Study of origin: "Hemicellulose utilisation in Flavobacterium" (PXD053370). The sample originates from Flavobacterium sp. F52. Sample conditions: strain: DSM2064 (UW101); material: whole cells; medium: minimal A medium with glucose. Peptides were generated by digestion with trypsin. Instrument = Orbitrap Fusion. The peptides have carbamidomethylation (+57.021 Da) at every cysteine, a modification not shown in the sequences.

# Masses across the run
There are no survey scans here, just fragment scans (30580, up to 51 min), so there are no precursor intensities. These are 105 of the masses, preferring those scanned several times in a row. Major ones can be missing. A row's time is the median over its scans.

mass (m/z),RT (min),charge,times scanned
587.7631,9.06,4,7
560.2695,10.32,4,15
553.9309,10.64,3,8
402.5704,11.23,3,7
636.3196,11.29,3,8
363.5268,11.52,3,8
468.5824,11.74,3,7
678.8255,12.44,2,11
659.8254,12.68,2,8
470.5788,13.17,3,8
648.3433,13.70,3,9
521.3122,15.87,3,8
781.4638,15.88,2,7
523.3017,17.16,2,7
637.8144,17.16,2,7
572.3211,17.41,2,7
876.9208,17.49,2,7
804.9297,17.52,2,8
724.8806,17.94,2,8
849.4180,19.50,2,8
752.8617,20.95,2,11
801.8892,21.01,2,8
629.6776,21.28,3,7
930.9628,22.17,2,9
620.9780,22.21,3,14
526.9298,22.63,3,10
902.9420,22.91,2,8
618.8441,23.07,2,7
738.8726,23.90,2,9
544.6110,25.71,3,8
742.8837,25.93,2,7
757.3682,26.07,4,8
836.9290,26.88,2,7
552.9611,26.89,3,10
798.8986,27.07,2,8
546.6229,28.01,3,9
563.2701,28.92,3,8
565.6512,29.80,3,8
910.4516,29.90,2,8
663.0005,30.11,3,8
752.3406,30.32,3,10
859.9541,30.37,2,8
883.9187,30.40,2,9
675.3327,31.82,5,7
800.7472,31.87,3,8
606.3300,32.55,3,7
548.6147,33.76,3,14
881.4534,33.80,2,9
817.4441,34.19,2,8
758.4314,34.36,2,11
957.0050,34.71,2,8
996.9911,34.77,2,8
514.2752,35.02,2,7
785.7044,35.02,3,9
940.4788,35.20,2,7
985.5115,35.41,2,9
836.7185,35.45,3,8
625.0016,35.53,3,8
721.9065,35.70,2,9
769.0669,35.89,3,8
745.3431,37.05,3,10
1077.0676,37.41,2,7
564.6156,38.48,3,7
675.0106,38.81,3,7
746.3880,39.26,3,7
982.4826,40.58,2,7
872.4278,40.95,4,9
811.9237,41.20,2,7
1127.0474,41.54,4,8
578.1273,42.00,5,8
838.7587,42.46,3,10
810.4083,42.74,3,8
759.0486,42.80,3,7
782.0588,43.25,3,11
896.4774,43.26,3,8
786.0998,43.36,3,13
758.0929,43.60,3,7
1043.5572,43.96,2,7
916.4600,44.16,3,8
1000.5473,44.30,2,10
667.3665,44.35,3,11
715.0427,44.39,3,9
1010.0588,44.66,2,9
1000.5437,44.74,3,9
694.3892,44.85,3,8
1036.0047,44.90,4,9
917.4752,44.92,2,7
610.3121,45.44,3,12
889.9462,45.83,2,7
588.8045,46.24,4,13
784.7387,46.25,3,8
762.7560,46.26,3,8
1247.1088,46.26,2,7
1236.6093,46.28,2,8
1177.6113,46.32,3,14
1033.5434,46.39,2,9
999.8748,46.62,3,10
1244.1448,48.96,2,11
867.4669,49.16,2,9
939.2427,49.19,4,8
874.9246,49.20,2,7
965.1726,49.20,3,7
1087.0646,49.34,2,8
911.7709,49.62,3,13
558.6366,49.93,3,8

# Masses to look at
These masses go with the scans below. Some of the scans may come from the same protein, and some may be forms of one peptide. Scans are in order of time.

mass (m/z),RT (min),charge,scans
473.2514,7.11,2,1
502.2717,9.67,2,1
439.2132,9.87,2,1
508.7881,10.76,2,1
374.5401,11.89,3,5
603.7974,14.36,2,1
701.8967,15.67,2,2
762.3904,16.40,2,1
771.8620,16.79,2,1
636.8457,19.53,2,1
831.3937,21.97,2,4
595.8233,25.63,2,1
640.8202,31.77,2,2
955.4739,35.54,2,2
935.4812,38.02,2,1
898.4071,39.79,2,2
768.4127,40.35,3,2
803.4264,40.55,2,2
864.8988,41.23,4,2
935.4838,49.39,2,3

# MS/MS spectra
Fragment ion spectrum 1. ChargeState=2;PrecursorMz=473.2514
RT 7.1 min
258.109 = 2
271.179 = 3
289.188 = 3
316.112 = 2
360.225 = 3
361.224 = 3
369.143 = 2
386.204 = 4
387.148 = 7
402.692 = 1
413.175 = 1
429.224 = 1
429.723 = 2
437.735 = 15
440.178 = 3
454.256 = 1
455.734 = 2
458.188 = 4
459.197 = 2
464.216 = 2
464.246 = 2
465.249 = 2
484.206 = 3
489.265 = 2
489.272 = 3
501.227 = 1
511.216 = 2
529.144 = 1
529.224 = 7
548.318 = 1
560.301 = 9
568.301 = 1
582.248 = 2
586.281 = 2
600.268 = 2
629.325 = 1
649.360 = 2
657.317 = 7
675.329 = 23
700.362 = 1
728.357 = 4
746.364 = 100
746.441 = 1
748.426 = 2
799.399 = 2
Proposed peptides:
  AKADAEAAAK	0.99
Annotated peaks: 746.36 = y8+, 675.33 = y7+, 437.74 = y9++, 560.30 = y6+, 657.32 = b7+, 387.15 = ADAE internal, 386.20 = b4+, 728.36 = b8+, 360.23 = y4+, 289.19 = y3+, 271.18 = b3+, 316.11 = DAE internal, 489.27 = y5+, 258.11 = ADA internal, 586.28 = b6+, 799.40 = b9+, 464.25 = parent-H2O++, 429.22 = y9-NH3++, 700.36 = a8+, 629.33 = a7+

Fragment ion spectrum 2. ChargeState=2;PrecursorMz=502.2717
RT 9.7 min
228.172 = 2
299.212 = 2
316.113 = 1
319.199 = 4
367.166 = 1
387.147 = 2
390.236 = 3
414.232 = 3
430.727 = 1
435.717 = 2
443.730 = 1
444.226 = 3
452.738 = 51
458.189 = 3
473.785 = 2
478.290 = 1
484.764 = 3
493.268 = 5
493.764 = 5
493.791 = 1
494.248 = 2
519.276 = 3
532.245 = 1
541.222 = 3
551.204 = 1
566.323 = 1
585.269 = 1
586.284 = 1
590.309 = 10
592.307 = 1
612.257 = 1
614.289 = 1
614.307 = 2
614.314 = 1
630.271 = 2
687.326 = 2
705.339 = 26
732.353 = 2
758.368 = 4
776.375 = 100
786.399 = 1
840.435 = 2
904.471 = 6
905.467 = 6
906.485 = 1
Proposed peptides:
  VKADAEATAK	0.99
Annotated peaks: 776.38 = y8+, 452.74 = y9++, 705.34 = y7+, 590.31 = y6+, 905.47 = y9+ iso1, 904.47 = y9+, 493.76 = parent-NH3++, 493.27 = parent-H2O++, 758.37 = y8-H2O+, 319.20 = y3+, 444.23 = y9-NH3++, 414.23 = b4+, 390.24 = y4+, 519.28 = y5+, 228.17 = b2+, 387.15 = ADAE internal, 687.33 = y7-H2O+, 299.21 = b3+, 443.73 = y9-H2O++, 614.31 = b6+, 786.40 = b8+, 316.11 = DAE internal

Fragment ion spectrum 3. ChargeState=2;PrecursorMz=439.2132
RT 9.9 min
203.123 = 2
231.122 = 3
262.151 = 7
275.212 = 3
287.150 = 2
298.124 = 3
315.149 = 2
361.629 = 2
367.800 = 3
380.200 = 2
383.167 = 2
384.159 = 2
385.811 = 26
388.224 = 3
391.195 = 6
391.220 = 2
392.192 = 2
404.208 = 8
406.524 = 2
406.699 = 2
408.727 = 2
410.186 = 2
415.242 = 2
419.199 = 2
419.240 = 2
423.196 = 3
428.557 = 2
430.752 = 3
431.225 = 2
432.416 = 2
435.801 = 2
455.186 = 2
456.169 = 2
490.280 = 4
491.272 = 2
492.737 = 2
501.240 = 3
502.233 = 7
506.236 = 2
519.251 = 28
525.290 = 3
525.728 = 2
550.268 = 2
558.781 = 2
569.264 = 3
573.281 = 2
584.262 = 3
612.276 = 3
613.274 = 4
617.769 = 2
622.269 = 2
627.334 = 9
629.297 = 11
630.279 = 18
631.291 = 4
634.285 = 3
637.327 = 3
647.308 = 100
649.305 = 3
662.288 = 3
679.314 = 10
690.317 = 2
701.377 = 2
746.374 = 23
Proposed peptides:
  MVQQESR	0.99
Annotated peaks: 647.31 = y5+, 519.25 = y4+, 746.37 = y6+, 630.28 = y5-NH3+, 629.30 = y5-H2O+, 262.15 = y2+, 391.20 = y3+, 501.24 = y4-H2O+, 315.15 = y5-H2O++, 203.12 = a2+

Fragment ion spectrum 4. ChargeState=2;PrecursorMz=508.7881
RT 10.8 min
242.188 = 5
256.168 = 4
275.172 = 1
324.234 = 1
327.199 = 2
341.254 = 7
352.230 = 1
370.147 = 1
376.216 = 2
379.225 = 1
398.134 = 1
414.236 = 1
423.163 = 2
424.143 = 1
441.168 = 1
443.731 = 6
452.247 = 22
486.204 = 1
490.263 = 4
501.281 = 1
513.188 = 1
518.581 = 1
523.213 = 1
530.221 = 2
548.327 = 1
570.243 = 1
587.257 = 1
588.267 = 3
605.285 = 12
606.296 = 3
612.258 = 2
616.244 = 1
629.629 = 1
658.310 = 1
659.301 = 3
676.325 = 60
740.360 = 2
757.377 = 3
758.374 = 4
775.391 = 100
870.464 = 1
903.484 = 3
Proposed peptides:
  LKVADNTGAK	0.99
Annotated peaks: 775.39 = y8+, 676.33 = y7+, 452.25 = y9++, 605.29 = y6+, 341.25 = b3+, 443.73 = y9-NH3++, 242.19 = b2+, 758.37 = y8-NH3+, 490.26 = y5+, 903.48 = y9+, 659.30 = y7-NH3+, 588.27 = y6-NH3+, 757.38 = y8-H2O+, 376.22 = y4+, 275.17 = y3+, 658.31 = y7-H2O+, 324.23 = b3-NH3+, 414.24 = KVAD internal, 870.46 = b9+

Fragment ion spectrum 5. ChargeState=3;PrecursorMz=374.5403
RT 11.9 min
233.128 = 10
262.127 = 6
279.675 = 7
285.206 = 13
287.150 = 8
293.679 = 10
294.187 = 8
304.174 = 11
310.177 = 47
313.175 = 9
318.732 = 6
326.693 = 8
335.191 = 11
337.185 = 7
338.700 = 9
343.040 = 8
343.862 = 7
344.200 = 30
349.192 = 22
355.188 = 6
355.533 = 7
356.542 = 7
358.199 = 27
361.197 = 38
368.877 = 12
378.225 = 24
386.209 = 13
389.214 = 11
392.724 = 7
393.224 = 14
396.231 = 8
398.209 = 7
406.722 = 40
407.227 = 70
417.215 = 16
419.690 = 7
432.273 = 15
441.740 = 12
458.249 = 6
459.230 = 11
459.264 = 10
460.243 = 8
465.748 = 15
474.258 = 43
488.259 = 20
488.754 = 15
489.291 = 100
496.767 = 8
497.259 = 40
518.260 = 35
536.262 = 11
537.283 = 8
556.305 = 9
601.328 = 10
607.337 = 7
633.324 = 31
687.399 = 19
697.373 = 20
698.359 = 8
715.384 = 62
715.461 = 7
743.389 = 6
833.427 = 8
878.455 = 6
Proposed peptides:
  GFRKPEPYK	0.99
Annotated peaks: 489.29 = b4+, 407.23 = y3+, 715.38 = b6+, 310.18 = y2+, 406.72 = b7++, 361.20 = b3+, 518.26 = y4-H2O+, 633.32 = y5+, 358.20 = b6++, 349.19 = b6-H2O++, 488.26 = b8++, 697.37 = b6-H2O+, 432.27 = FRK internal, 304.17 = FR internal, 536.26 = y4+, 459.26 = y7++, 293.68 = b5++, 698.36 = b6-NH3+, 398.21 = b7-NH3++, 355.53 = y8+++

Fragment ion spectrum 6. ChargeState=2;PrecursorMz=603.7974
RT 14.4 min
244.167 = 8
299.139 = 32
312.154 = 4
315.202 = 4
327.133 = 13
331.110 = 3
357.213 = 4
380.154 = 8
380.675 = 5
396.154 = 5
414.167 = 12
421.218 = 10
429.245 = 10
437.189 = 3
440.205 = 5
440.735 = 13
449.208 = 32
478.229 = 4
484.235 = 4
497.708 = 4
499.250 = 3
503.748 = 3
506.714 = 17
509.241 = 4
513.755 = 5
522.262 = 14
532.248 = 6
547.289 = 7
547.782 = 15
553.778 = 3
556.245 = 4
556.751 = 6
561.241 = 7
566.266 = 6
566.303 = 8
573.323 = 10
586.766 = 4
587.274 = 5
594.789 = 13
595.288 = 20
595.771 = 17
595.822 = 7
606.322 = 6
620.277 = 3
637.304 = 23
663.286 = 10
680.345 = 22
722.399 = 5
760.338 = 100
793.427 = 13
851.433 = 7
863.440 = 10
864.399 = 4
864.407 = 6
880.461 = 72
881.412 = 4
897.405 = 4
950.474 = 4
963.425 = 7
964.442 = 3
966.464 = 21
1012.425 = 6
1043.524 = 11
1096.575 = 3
Proposed peptides:
  YYSLNHNAPK	0.99
Annotated peaks: 760.34 = b6-H2O+, 880.46 = y8+, 299.14 = a2+, 680.35 = y6+, 595.29 = parent-NH3++, 522.26 = y9++, 793.43 = y7+, 327.13 = b2+, 594.79 = parent-H2O++, 440.74 = y8++, 414.17 = b3+, 1043.52 = y9+, 429.25 = y4+, 863.44 = y8-NH3+, 566.30 = y5+, 244.17 = y2+, 963.43 = b8+, 513.76 = y9-NH3++, 380.68 = b6-H2O++, 396.15 = b3-H2O+, 478.23 = YSLN internal, 509.24 = b4-H2O+, 315.20 = y3+, 437.19 = NHNA internal

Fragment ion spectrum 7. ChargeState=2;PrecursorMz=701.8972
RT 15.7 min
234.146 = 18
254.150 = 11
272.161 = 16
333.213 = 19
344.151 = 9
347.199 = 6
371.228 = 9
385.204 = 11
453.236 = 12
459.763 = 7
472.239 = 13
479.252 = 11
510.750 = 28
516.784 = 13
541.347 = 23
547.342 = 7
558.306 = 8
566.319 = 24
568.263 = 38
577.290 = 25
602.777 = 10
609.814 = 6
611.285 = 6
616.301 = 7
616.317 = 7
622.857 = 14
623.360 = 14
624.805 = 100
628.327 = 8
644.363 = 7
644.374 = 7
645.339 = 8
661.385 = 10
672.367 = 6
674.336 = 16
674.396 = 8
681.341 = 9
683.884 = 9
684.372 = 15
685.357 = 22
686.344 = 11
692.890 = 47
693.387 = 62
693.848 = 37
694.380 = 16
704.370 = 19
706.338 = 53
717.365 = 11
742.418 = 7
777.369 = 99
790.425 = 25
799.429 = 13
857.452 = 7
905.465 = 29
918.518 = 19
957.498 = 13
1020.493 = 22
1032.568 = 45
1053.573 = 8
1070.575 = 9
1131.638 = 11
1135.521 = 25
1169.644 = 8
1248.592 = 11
Proposed peptides:
  GTIVNKENTLVSK	0.99
Annotated peaks: 693.39 = parent-NH3++, 692.89 = parent-H2O++, 1032.57 = y9+, 790.43 = y7+, 566.32 = y10++, 333.21 = y3+, 918.52 = y8+, 234.15 = y2+, 272.16 = b3+, 622.86 = y11++, 623.36 = y11++ iso1, 957.50 = b9+, 516.78 = y9++, 1131.64 = y10+, 479.25 = b9++, 254.15 = b3-H2O+, 661.39 = y6+, 371.23 = b4+, 1070.58 = b10+, 1053.57 = b10-NH3+, 1169.64 = b11+, 547.34 = y5+, 459.76 = y8++, 644.36 = y6-NH3+, 742.42 = b7+

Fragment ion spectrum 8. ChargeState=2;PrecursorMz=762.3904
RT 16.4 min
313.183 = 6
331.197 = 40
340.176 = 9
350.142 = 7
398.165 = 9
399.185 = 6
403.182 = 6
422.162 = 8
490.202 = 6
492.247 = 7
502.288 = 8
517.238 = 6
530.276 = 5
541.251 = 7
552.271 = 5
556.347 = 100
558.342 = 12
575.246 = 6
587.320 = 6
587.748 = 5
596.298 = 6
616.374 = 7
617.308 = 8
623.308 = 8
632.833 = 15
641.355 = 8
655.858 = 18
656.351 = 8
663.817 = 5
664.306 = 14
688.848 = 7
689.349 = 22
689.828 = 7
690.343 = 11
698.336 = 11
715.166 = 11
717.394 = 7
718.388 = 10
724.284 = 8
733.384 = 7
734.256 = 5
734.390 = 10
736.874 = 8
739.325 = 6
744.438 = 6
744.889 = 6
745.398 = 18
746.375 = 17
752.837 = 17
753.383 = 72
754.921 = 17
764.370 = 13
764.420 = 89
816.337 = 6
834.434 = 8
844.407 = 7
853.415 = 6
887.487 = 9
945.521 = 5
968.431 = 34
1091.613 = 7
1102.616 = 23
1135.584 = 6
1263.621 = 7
Proposed peptides:
  FLEN[+0.9840]GKYDPKPSK	0.95
Annotated peaks: 556.35 = y5+, 753.38 = parent-H2O++, 331.20 = y3+, 968.43 = b8+, 689.35 = b12++, 690.34 = b6+, 623.31 = y11-H2O++, 834.43 = y7+, 688.85 = y12++, 1263.62 = y11+, 313.18 = y3-H2O+, 853.42 = b7+, 945.52 = y8-NH3+

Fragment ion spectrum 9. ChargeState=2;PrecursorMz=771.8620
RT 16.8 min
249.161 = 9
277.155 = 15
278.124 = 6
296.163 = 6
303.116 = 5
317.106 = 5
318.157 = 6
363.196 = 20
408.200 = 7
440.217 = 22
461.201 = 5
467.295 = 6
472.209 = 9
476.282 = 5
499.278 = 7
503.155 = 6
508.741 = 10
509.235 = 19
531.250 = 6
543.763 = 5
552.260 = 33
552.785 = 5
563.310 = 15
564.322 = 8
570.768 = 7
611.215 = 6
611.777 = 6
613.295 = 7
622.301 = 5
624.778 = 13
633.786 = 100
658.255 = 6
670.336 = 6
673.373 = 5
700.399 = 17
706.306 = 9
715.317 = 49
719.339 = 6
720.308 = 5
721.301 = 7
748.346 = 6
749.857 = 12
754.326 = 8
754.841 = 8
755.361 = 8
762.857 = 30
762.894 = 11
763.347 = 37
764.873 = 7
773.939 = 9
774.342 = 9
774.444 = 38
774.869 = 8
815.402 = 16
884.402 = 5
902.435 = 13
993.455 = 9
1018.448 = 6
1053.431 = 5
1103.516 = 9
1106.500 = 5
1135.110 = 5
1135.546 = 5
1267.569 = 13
Proposed peptides:
  LYYSNSDHSISTR	0.99
Annotated peaks: 633.79 = y11++, 715.32 = y12++, 763.35 = parent-NH3++, 552.26 = y10++, 762.86 = parent-H2O++, 440.22 = b3+, 363.20 = y3+, 509.24 = b4-H2O+, 815.40 = y7+, 563.31 = y5+, 277.16 = b2+, 1267.57 = b11+, 902.44 = y8+, 624.78 = y11-H2O++, 508.74 = y9++, 1103.52 = y10+, 706.31 = y12-H2O++, 249.16 = a2+, 408.20 = y7++, 317.11 = NSD internal, 476.28 = y4+

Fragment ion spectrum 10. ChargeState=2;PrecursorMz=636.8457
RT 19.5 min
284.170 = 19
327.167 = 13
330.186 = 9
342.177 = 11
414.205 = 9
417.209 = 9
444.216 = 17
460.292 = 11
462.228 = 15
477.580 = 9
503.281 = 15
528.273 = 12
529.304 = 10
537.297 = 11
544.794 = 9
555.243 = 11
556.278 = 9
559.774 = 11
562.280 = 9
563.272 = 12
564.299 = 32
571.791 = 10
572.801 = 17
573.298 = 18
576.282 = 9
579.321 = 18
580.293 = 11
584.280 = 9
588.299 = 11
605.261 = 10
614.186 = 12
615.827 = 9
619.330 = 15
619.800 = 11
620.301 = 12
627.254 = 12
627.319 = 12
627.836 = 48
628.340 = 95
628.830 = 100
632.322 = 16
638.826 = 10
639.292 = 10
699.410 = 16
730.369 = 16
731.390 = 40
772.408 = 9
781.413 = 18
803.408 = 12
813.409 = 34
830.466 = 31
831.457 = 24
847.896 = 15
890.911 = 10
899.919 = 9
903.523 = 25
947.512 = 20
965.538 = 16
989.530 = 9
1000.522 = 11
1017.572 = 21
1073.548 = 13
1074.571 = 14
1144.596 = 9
Proposed peptides:
  KAFLDETLAHK	0.90
Annotated peaks: 628.34 = parent-NH3++, 627.84 = parent-H2O++, 813.41 = y7+, 284.17 = y2+, 573.30 = y10++ iso1, 572.80 = y10++, 1073.55 = y9+, 528.27 = y9-H2O++, 460.29 = b4+, 1144.60 = y10+, 989.53 = b9+

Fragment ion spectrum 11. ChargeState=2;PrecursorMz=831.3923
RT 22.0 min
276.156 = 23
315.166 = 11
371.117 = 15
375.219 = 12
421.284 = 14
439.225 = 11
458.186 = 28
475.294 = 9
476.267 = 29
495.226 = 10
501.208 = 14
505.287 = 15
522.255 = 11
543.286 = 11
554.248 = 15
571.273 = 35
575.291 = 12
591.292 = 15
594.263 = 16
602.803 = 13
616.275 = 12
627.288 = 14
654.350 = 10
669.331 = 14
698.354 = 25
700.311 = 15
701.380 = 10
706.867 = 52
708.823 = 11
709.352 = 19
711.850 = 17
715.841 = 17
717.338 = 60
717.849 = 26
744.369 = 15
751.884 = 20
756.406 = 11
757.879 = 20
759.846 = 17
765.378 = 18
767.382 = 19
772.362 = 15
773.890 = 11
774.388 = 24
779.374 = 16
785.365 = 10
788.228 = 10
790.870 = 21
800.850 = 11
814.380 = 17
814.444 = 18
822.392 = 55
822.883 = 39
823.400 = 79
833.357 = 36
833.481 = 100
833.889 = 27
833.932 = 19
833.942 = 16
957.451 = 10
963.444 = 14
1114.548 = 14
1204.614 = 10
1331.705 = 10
Proposed peptides:
  DLNDLKEENDLSEK	0.99
Annotated peaks: 717.34 = y12++, 822.39 = parent-H2O++, 822.88 = parent-NH3++, 571.27 = b5+, 476.27 = y4+, 458.19 = b4+, 276.16 = y2+, 765.38 = y13-NH3++, 591.29 = y5+, 554.25 = b5-NH3+, 963.44 = y8+, 602.80 = y10++, 315.17 = a3+, 708.82 = y12-NH3++, 773.89 = y13++, 1204.61 = y10+, 957.45 = b8+

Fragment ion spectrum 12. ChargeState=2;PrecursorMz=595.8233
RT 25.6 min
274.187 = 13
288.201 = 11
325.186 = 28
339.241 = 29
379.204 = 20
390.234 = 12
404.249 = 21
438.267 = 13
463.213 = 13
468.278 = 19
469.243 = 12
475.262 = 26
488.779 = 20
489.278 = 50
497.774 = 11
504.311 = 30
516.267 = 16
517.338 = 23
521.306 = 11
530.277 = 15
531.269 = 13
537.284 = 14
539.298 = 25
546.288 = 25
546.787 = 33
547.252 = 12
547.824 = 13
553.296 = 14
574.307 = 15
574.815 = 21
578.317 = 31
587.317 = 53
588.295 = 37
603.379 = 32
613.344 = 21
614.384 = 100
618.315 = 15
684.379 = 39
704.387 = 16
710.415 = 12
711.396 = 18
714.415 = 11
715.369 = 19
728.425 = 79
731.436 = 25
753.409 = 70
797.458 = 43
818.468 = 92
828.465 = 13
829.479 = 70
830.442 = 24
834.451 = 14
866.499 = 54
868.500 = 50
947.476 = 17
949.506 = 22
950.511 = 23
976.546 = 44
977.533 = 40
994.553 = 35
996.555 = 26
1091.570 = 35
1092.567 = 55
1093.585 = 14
Proposed peptides:
  VDFTNPLKEK	0.99
Annotated peaks: 614.38 = y5+, 728.43 = y6+, 829.48 = y7+, 587.32 = parent-NH3++, 976.55 = y8+, 1091.57 = y9+, 546.79 = y9++ iso1, 339.24 = PLK internal, 325.19 = NPL internal, 546.29 = y9++, 517.34 = y4+, 404.25 = y3+, 488.78 = y8++, 468.28 = PLKE internal, 711.40 = y6-NH3+, 537.28 = y9-H2O++, 463.21 = b4+, 710.42 = y6-H2O+

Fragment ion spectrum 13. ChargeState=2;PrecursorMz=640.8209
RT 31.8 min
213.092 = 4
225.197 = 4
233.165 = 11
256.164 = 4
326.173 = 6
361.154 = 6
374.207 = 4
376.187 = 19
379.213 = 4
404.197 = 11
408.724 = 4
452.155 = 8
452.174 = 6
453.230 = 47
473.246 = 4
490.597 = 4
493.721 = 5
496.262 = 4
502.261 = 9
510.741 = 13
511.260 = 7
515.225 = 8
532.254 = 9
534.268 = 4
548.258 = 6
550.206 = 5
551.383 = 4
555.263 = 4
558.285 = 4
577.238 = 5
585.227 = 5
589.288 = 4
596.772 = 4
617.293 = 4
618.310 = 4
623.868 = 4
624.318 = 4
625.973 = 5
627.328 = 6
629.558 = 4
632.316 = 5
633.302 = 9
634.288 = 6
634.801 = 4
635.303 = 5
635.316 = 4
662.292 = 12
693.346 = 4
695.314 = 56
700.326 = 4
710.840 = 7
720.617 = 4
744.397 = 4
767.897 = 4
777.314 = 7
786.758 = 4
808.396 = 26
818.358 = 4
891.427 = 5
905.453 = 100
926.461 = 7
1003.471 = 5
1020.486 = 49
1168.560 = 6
Proposed peptides:
  LFDPIYQCPK	0.99
Annotated peaks: 905.45 = y7+, 695.31 = y5+, 1020.49 = y8+, 453.23 = y7++, 808.40 = y6+, 376.19 = b3+, 510.74 = y8++, 662.29 = PIYQC internal, 233.17 = a2+, 404.20 = y3+, 532.25 = y4+, 502.26 = PIYQ internal, 515.23 = y4-NH3+, 326.17 = DPI internal, 1003.47 = y8-NH3+, 632.32 = parent-NH3++, 374.21 = PIY internal, 473.25 = b4+

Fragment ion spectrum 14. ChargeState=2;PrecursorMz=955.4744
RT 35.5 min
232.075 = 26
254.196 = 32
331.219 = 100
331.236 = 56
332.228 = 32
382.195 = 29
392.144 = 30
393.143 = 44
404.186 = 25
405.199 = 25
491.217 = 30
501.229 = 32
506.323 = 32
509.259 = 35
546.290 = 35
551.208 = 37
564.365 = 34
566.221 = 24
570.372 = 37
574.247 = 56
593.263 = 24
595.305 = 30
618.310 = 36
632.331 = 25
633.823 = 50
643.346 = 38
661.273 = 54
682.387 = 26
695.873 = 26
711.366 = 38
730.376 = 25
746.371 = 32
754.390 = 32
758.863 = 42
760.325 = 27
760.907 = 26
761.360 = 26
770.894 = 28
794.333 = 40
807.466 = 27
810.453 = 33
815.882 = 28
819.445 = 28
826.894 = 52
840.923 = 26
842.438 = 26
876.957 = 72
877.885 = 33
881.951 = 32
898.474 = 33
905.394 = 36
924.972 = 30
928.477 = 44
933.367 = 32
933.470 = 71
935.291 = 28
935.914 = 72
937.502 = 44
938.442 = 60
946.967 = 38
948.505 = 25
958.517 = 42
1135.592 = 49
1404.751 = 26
Proposed peptides:
  MGVMQTLGVPYTQEDIK	0.50
  something unlisted	0.50
Annotated peaks: 946.97 = parent-NH3++, 761.36 = b7+, 632.33 = y5+

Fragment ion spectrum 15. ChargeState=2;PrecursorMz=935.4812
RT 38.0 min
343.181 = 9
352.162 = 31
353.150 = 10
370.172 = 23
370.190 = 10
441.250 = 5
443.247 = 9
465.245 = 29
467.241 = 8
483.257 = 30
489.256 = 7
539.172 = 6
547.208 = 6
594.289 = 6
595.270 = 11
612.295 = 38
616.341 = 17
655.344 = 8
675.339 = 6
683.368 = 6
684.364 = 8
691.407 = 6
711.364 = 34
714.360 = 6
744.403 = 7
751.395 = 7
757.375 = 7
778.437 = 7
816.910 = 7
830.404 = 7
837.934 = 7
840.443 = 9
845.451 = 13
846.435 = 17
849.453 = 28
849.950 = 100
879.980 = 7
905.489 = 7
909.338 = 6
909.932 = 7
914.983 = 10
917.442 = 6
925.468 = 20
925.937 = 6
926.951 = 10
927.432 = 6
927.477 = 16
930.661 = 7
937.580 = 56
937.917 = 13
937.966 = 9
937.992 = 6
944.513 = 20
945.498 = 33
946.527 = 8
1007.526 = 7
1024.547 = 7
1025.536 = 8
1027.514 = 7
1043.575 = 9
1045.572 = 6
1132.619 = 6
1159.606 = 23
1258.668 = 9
Proposed peptides:
  GNPTIEVDVVTENGVLGR via the M+1 peak	0.90
Annotated peaks: 849.95 = y16++ iso1, 612.30 = b6+, 711.36 = b7+, 352.16 = b4-H2O+, 483.26 = b5+, 465.25 = b5-H2O+, 849.45 = y16++, 370.17 = b4+, 925.47 = b9+, 944.51 = y9+, 927.48 = y9-NH3+, 845.45 = y8+, 595.27 = b6-NH3+, 353.15 = b4-NH3+, 443.25 = TIEV internal, 840.44 = y16-H2O++, 1043.58 = y10+, 744.40 = y7+, 1024.55 = b10+, 594.29 = b6-H2O+, 683.37 = a7+

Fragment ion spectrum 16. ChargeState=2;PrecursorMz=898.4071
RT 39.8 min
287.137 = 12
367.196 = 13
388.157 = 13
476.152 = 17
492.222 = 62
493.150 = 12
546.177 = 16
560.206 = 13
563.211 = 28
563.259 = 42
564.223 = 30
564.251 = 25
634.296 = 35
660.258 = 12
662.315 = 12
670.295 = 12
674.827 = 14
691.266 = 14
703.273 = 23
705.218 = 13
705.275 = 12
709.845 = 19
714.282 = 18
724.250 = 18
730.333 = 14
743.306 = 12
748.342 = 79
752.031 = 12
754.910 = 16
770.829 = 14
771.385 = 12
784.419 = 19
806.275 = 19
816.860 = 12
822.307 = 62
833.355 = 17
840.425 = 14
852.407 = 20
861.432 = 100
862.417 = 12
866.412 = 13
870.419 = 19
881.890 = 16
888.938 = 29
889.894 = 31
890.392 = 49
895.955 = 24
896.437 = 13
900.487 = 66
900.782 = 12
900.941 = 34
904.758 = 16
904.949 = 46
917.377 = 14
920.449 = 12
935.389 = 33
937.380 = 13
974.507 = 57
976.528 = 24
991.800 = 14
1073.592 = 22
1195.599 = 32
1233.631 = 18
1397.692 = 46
Proposed peptides:
  FDDNACVLLNAAGEMR	0.99
Annotated peaks: 861.43 = y8+, 748.34 = y7+, 492.22 = y4+, 822.31 = b7+, 974.51 = y9+, 890.39 = parent-NH3++ iso1, 563.26 = y5+, 634.30 = y6+, 935.39 = b8+, 889.89 = parent-NH3++, 563.21 = b5+, 709.85 = y13++, 546.18 = b5-NH3+, 730.33 = y7-H2O+, 917.38 = b8-H2O+

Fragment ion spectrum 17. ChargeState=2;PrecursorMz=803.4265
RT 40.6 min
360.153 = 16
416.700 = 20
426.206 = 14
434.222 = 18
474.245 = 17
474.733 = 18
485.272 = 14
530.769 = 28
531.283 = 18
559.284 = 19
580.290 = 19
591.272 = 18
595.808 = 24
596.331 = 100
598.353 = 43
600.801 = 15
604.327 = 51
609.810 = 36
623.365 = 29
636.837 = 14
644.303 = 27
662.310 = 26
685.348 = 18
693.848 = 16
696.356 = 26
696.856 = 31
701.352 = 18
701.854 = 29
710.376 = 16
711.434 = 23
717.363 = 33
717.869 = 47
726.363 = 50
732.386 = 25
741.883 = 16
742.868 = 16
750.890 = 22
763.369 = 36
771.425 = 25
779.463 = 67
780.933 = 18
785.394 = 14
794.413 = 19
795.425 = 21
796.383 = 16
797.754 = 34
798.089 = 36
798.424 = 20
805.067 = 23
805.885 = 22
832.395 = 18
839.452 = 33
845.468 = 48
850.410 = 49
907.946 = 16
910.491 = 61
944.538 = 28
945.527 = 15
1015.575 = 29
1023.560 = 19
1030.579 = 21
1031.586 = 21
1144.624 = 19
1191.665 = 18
Proposed peptides:
  VSFQEAVIQGLATDK	0.99
Annotated peaks: 604.33 = y6+, 845.47 = y8+, 1015.58 = y10+, 701.85 = y13-NH3++, 944.54 = y9+, 644.30 = b6-H2O+, 662.31 = b6+, 732.39 = y7+, 794.41 = parent-H2O++, 1144.62 = y11+, 434.22 = y4+, 591.27 = b5+, 710.38 = y13++, 636.84 = y12++
Probably co-isolated: LRGGYSESPLGTPALALVDTYTK (3+, m/z 803.76): 726.36 = y6+, 763.37 = b7+, 839.45 = y7+, 1191.67 = y11+

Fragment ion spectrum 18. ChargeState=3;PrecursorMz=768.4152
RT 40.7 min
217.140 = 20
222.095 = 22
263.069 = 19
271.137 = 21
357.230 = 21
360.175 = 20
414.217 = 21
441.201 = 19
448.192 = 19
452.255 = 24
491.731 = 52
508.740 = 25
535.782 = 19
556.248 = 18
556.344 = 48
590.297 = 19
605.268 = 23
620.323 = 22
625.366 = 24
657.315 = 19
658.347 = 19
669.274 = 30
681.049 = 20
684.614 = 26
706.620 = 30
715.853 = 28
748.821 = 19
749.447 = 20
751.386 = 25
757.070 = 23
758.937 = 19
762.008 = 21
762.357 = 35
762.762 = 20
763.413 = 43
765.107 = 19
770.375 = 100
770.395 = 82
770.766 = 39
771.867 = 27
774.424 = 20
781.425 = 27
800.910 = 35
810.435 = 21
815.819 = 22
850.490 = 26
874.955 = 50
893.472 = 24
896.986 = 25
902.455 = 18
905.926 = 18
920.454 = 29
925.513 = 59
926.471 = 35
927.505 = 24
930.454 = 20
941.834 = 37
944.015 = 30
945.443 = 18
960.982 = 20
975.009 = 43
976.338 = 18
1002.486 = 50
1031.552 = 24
Proposed peptides:
  NKITVFN[+0.9840]GLGSFVDATHIAVAK	0.30
  something unlisted	0.70
Annotated peaks: 925.51 = y9+, 556.34 = b5+, 800.91 = y16++, 658.35 = y13++

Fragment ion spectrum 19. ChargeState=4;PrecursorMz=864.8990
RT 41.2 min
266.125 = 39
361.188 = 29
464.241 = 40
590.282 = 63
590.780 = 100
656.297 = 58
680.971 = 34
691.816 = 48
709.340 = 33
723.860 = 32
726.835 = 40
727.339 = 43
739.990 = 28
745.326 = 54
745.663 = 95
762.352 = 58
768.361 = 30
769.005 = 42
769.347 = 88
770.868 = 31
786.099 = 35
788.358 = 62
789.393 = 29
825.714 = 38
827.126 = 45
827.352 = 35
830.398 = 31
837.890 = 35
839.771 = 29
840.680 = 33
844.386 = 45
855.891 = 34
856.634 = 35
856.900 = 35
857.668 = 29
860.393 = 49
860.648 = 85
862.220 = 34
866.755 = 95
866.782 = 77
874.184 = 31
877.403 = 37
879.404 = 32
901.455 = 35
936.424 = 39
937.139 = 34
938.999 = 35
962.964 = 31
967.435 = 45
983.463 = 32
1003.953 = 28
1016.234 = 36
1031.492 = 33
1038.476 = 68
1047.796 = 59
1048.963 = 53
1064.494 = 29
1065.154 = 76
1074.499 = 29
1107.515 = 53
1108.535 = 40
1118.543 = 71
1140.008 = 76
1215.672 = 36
Proposed peptides:
  HQTIQGYVHDMAAAMEGGAAGHAGIFSNAMDVAK	0.90
Annotated peaks: 745.66 = b22+++ iso1, 860.65 = parent-NH3++++, 1038.48 = y22++, 590.28 = b10++, 762.35 = b14++, 745.33 = b22+++, 1048.96 = b21++, 860.39 = parent-H2O++++, 967.44 = y20++, 727.34 = b13++ iso1, 769.01 = b23+++, 464.24 = b8++, 726.84 = b13++, 266.13 = b2+, 825.71 = b25+++, 709.34 = y14++, 1064.49 = y32+++

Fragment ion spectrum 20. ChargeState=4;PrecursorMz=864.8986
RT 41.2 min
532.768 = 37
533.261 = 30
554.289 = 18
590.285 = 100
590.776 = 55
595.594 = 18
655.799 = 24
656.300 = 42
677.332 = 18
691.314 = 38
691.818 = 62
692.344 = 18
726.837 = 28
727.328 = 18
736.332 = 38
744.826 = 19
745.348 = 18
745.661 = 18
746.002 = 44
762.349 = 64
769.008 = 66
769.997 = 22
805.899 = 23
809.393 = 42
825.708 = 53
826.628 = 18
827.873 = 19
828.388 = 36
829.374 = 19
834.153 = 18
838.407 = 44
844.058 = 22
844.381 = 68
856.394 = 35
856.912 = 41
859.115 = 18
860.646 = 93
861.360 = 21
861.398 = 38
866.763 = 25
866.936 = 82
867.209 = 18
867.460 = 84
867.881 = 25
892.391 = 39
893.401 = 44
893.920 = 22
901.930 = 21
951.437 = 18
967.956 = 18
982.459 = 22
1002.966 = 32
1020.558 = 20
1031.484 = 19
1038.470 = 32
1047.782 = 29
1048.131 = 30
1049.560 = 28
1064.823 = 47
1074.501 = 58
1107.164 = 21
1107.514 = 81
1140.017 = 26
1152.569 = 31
Same precursor as scan 19 and at about the same time. The peaks in common include scan 19's b10++, b13++, b14++, b23+++, b25+++ and y22++.
Proposed peptides:
  HQTIQGYVHDMAAAMEGGAAGHAGIFSNAMDVAK	0.90
Annotated peaks: 590.29 = b10++, 860.65 = parent-NH3++++, 769.01 = b23+++, 762.35 = b14++, 691.82 = b12++ iso1, 825.71 = b25+++, 893.40 = y19-NH3++, 892.39 = b16++, 691.31 = b12++, 532.77 = b9++, 828.39 = b7+, 1038.47 = y22++, 1002.97 = y21++, 1152.57 = y11+, 726.84 = b13++, 655.80 = b11++, 982.46 = y9+, 844.06 = y26+++, 901.93 = y19++, 1107.16 = y33+++, 827.87 = b15++, 745.35 = b22+++

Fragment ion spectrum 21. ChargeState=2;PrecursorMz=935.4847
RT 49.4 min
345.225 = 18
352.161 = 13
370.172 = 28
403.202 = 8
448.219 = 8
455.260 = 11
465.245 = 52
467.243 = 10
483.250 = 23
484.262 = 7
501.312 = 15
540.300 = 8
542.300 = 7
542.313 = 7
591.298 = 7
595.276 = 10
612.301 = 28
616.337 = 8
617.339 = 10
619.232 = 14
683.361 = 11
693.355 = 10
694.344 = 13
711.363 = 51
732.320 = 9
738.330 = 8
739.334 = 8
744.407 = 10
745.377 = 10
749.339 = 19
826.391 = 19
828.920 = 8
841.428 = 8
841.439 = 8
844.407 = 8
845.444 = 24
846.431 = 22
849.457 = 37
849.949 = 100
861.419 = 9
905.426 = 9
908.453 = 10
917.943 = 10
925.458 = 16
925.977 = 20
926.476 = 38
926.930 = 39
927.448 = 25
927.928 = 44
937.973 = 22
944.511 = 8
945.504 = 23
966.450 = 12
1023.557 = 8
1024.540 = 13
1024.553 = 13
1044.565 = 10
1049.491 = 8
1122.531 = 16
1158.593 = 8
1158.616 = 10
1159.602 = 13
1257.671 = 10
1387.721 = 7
Proposed peptides:
  GNPTIEVDVVTENGVLGR via the M+1 peak	0.90
Annotated peaks: 465.25 = b5-H2O+, 711.36 = b7+, 926.48 = parent-NH3++, 849.46 = y16++, 612.30 = b6+, 370.17 = b4+, 845.44 = y8+, 483.25 = b5+, 925.98 = parent-H2O++, 826.39 = b8+, 345.23 = y3+, 925.46 = b9+, 501.31 = y5+, 694.34 = b7-NH3+, 352.16 = b4-H2O+, 1024.54 = b10+, 455.26 = a5+, 595.28 = b6-NH3+, 1158.62 = y11+, 693.36 = b7-H2O+, 744.41 = y7+, 1257.67 = y12+, 540.30 = PTIEV internal, 944.51 = y9+
Probably co-isolated: QYETNIGVDLGMFNNR (2+, m/z 935.94): 403.20 = y3+, 738.33 = y6+, 749.34 = b6+, 1122.53 = y10+

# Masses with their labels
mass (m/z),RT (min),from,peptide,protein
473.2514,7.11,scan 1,AKADAEAAAK,Protein involved in gliding motility SprD (A0ABY0LC92)
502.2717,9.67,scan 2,VKADAEATAK,Protein involved in gliding motility SprD (A0ABY0LC92)
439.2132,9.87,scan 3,MVQQESR,rplN
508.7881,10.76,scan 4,LKVADNTGAK,rplN
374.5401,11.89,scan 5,GFRKPEPYK,-
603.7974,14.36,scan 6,YYSLNHNAPK,Threonine synthase (A0ABY0LHE4)
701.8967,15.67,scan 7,GTIVNKENTLVSK,-
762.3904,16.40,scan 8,FLEN[+0.9840]GKYDPKPSK,Threonine synthase (A0ABY0LHE4)
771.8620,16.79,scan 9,LYYSNSDHSISTR,-
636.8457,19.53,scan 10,KAFLDETLAHK,Threonine synthase (A0ABY0LHE4)
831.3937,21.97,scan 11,DLNDLKEENDLSEK,Protein involved in gliding motility SprD (A0ABY0LC92)
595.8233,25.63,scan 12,VDFTNPLKEK,-
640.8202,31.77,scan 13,LFDPIYQCPK,-
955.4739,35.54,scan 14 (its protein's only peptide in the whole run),MGVMQTLGVPYTQEDIK (uncertain),"cytochrome-c oxidase (A0A2D0AHQ9), if the peptide is right (rests on one peptide)"
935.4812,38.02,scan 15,GNPTIEVDVVTENGVLGR via the M+1 peak,eno
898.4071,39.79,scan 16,FDDNACVLLNAAGEMR,rplN
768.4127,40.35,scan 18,NKITVFN[+0.9840]GLGSFVDATHIAVAK (only a guess),-
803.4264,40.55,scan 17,VSFQEAVIQGLATDK,Threonine synthase (A0ABY0LHE4)
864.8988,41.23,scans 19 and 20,HQTIQGYVHDMAAAMEGGAAGHAGIFSNAMDVAK,-
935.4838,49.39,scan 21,GNPTIEVDVVTENGVLGR via the M+1 peak,eno

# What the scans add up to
- Scans 1, 2 and 11: 3 peptides of Protein involved in gliding motility SprD (SAMN02927916_0929, A0ABY0LC92, Flavobacterium anhuiense). These scans cover residues 388-397, 849-858 and 1330-1343 of its 1579 residues.
- Scans 3, 4 and 16: 3 peptides of Large ribosomal subunit protein uL14 (rplN, A0AA94JPV7, Flavobacterium columnare). These scans cover residues 1-17 and 79-94 of its 122 residues.
- Scans 6, 8, 10 and 17: 4 peptides of Threonine synthase (SAMN02927916_1356, A0ABY0LHE4, Flavobacterium anhuiense). These scans cover residues 3-27, 198-208 and 283-295 of its 429 residues.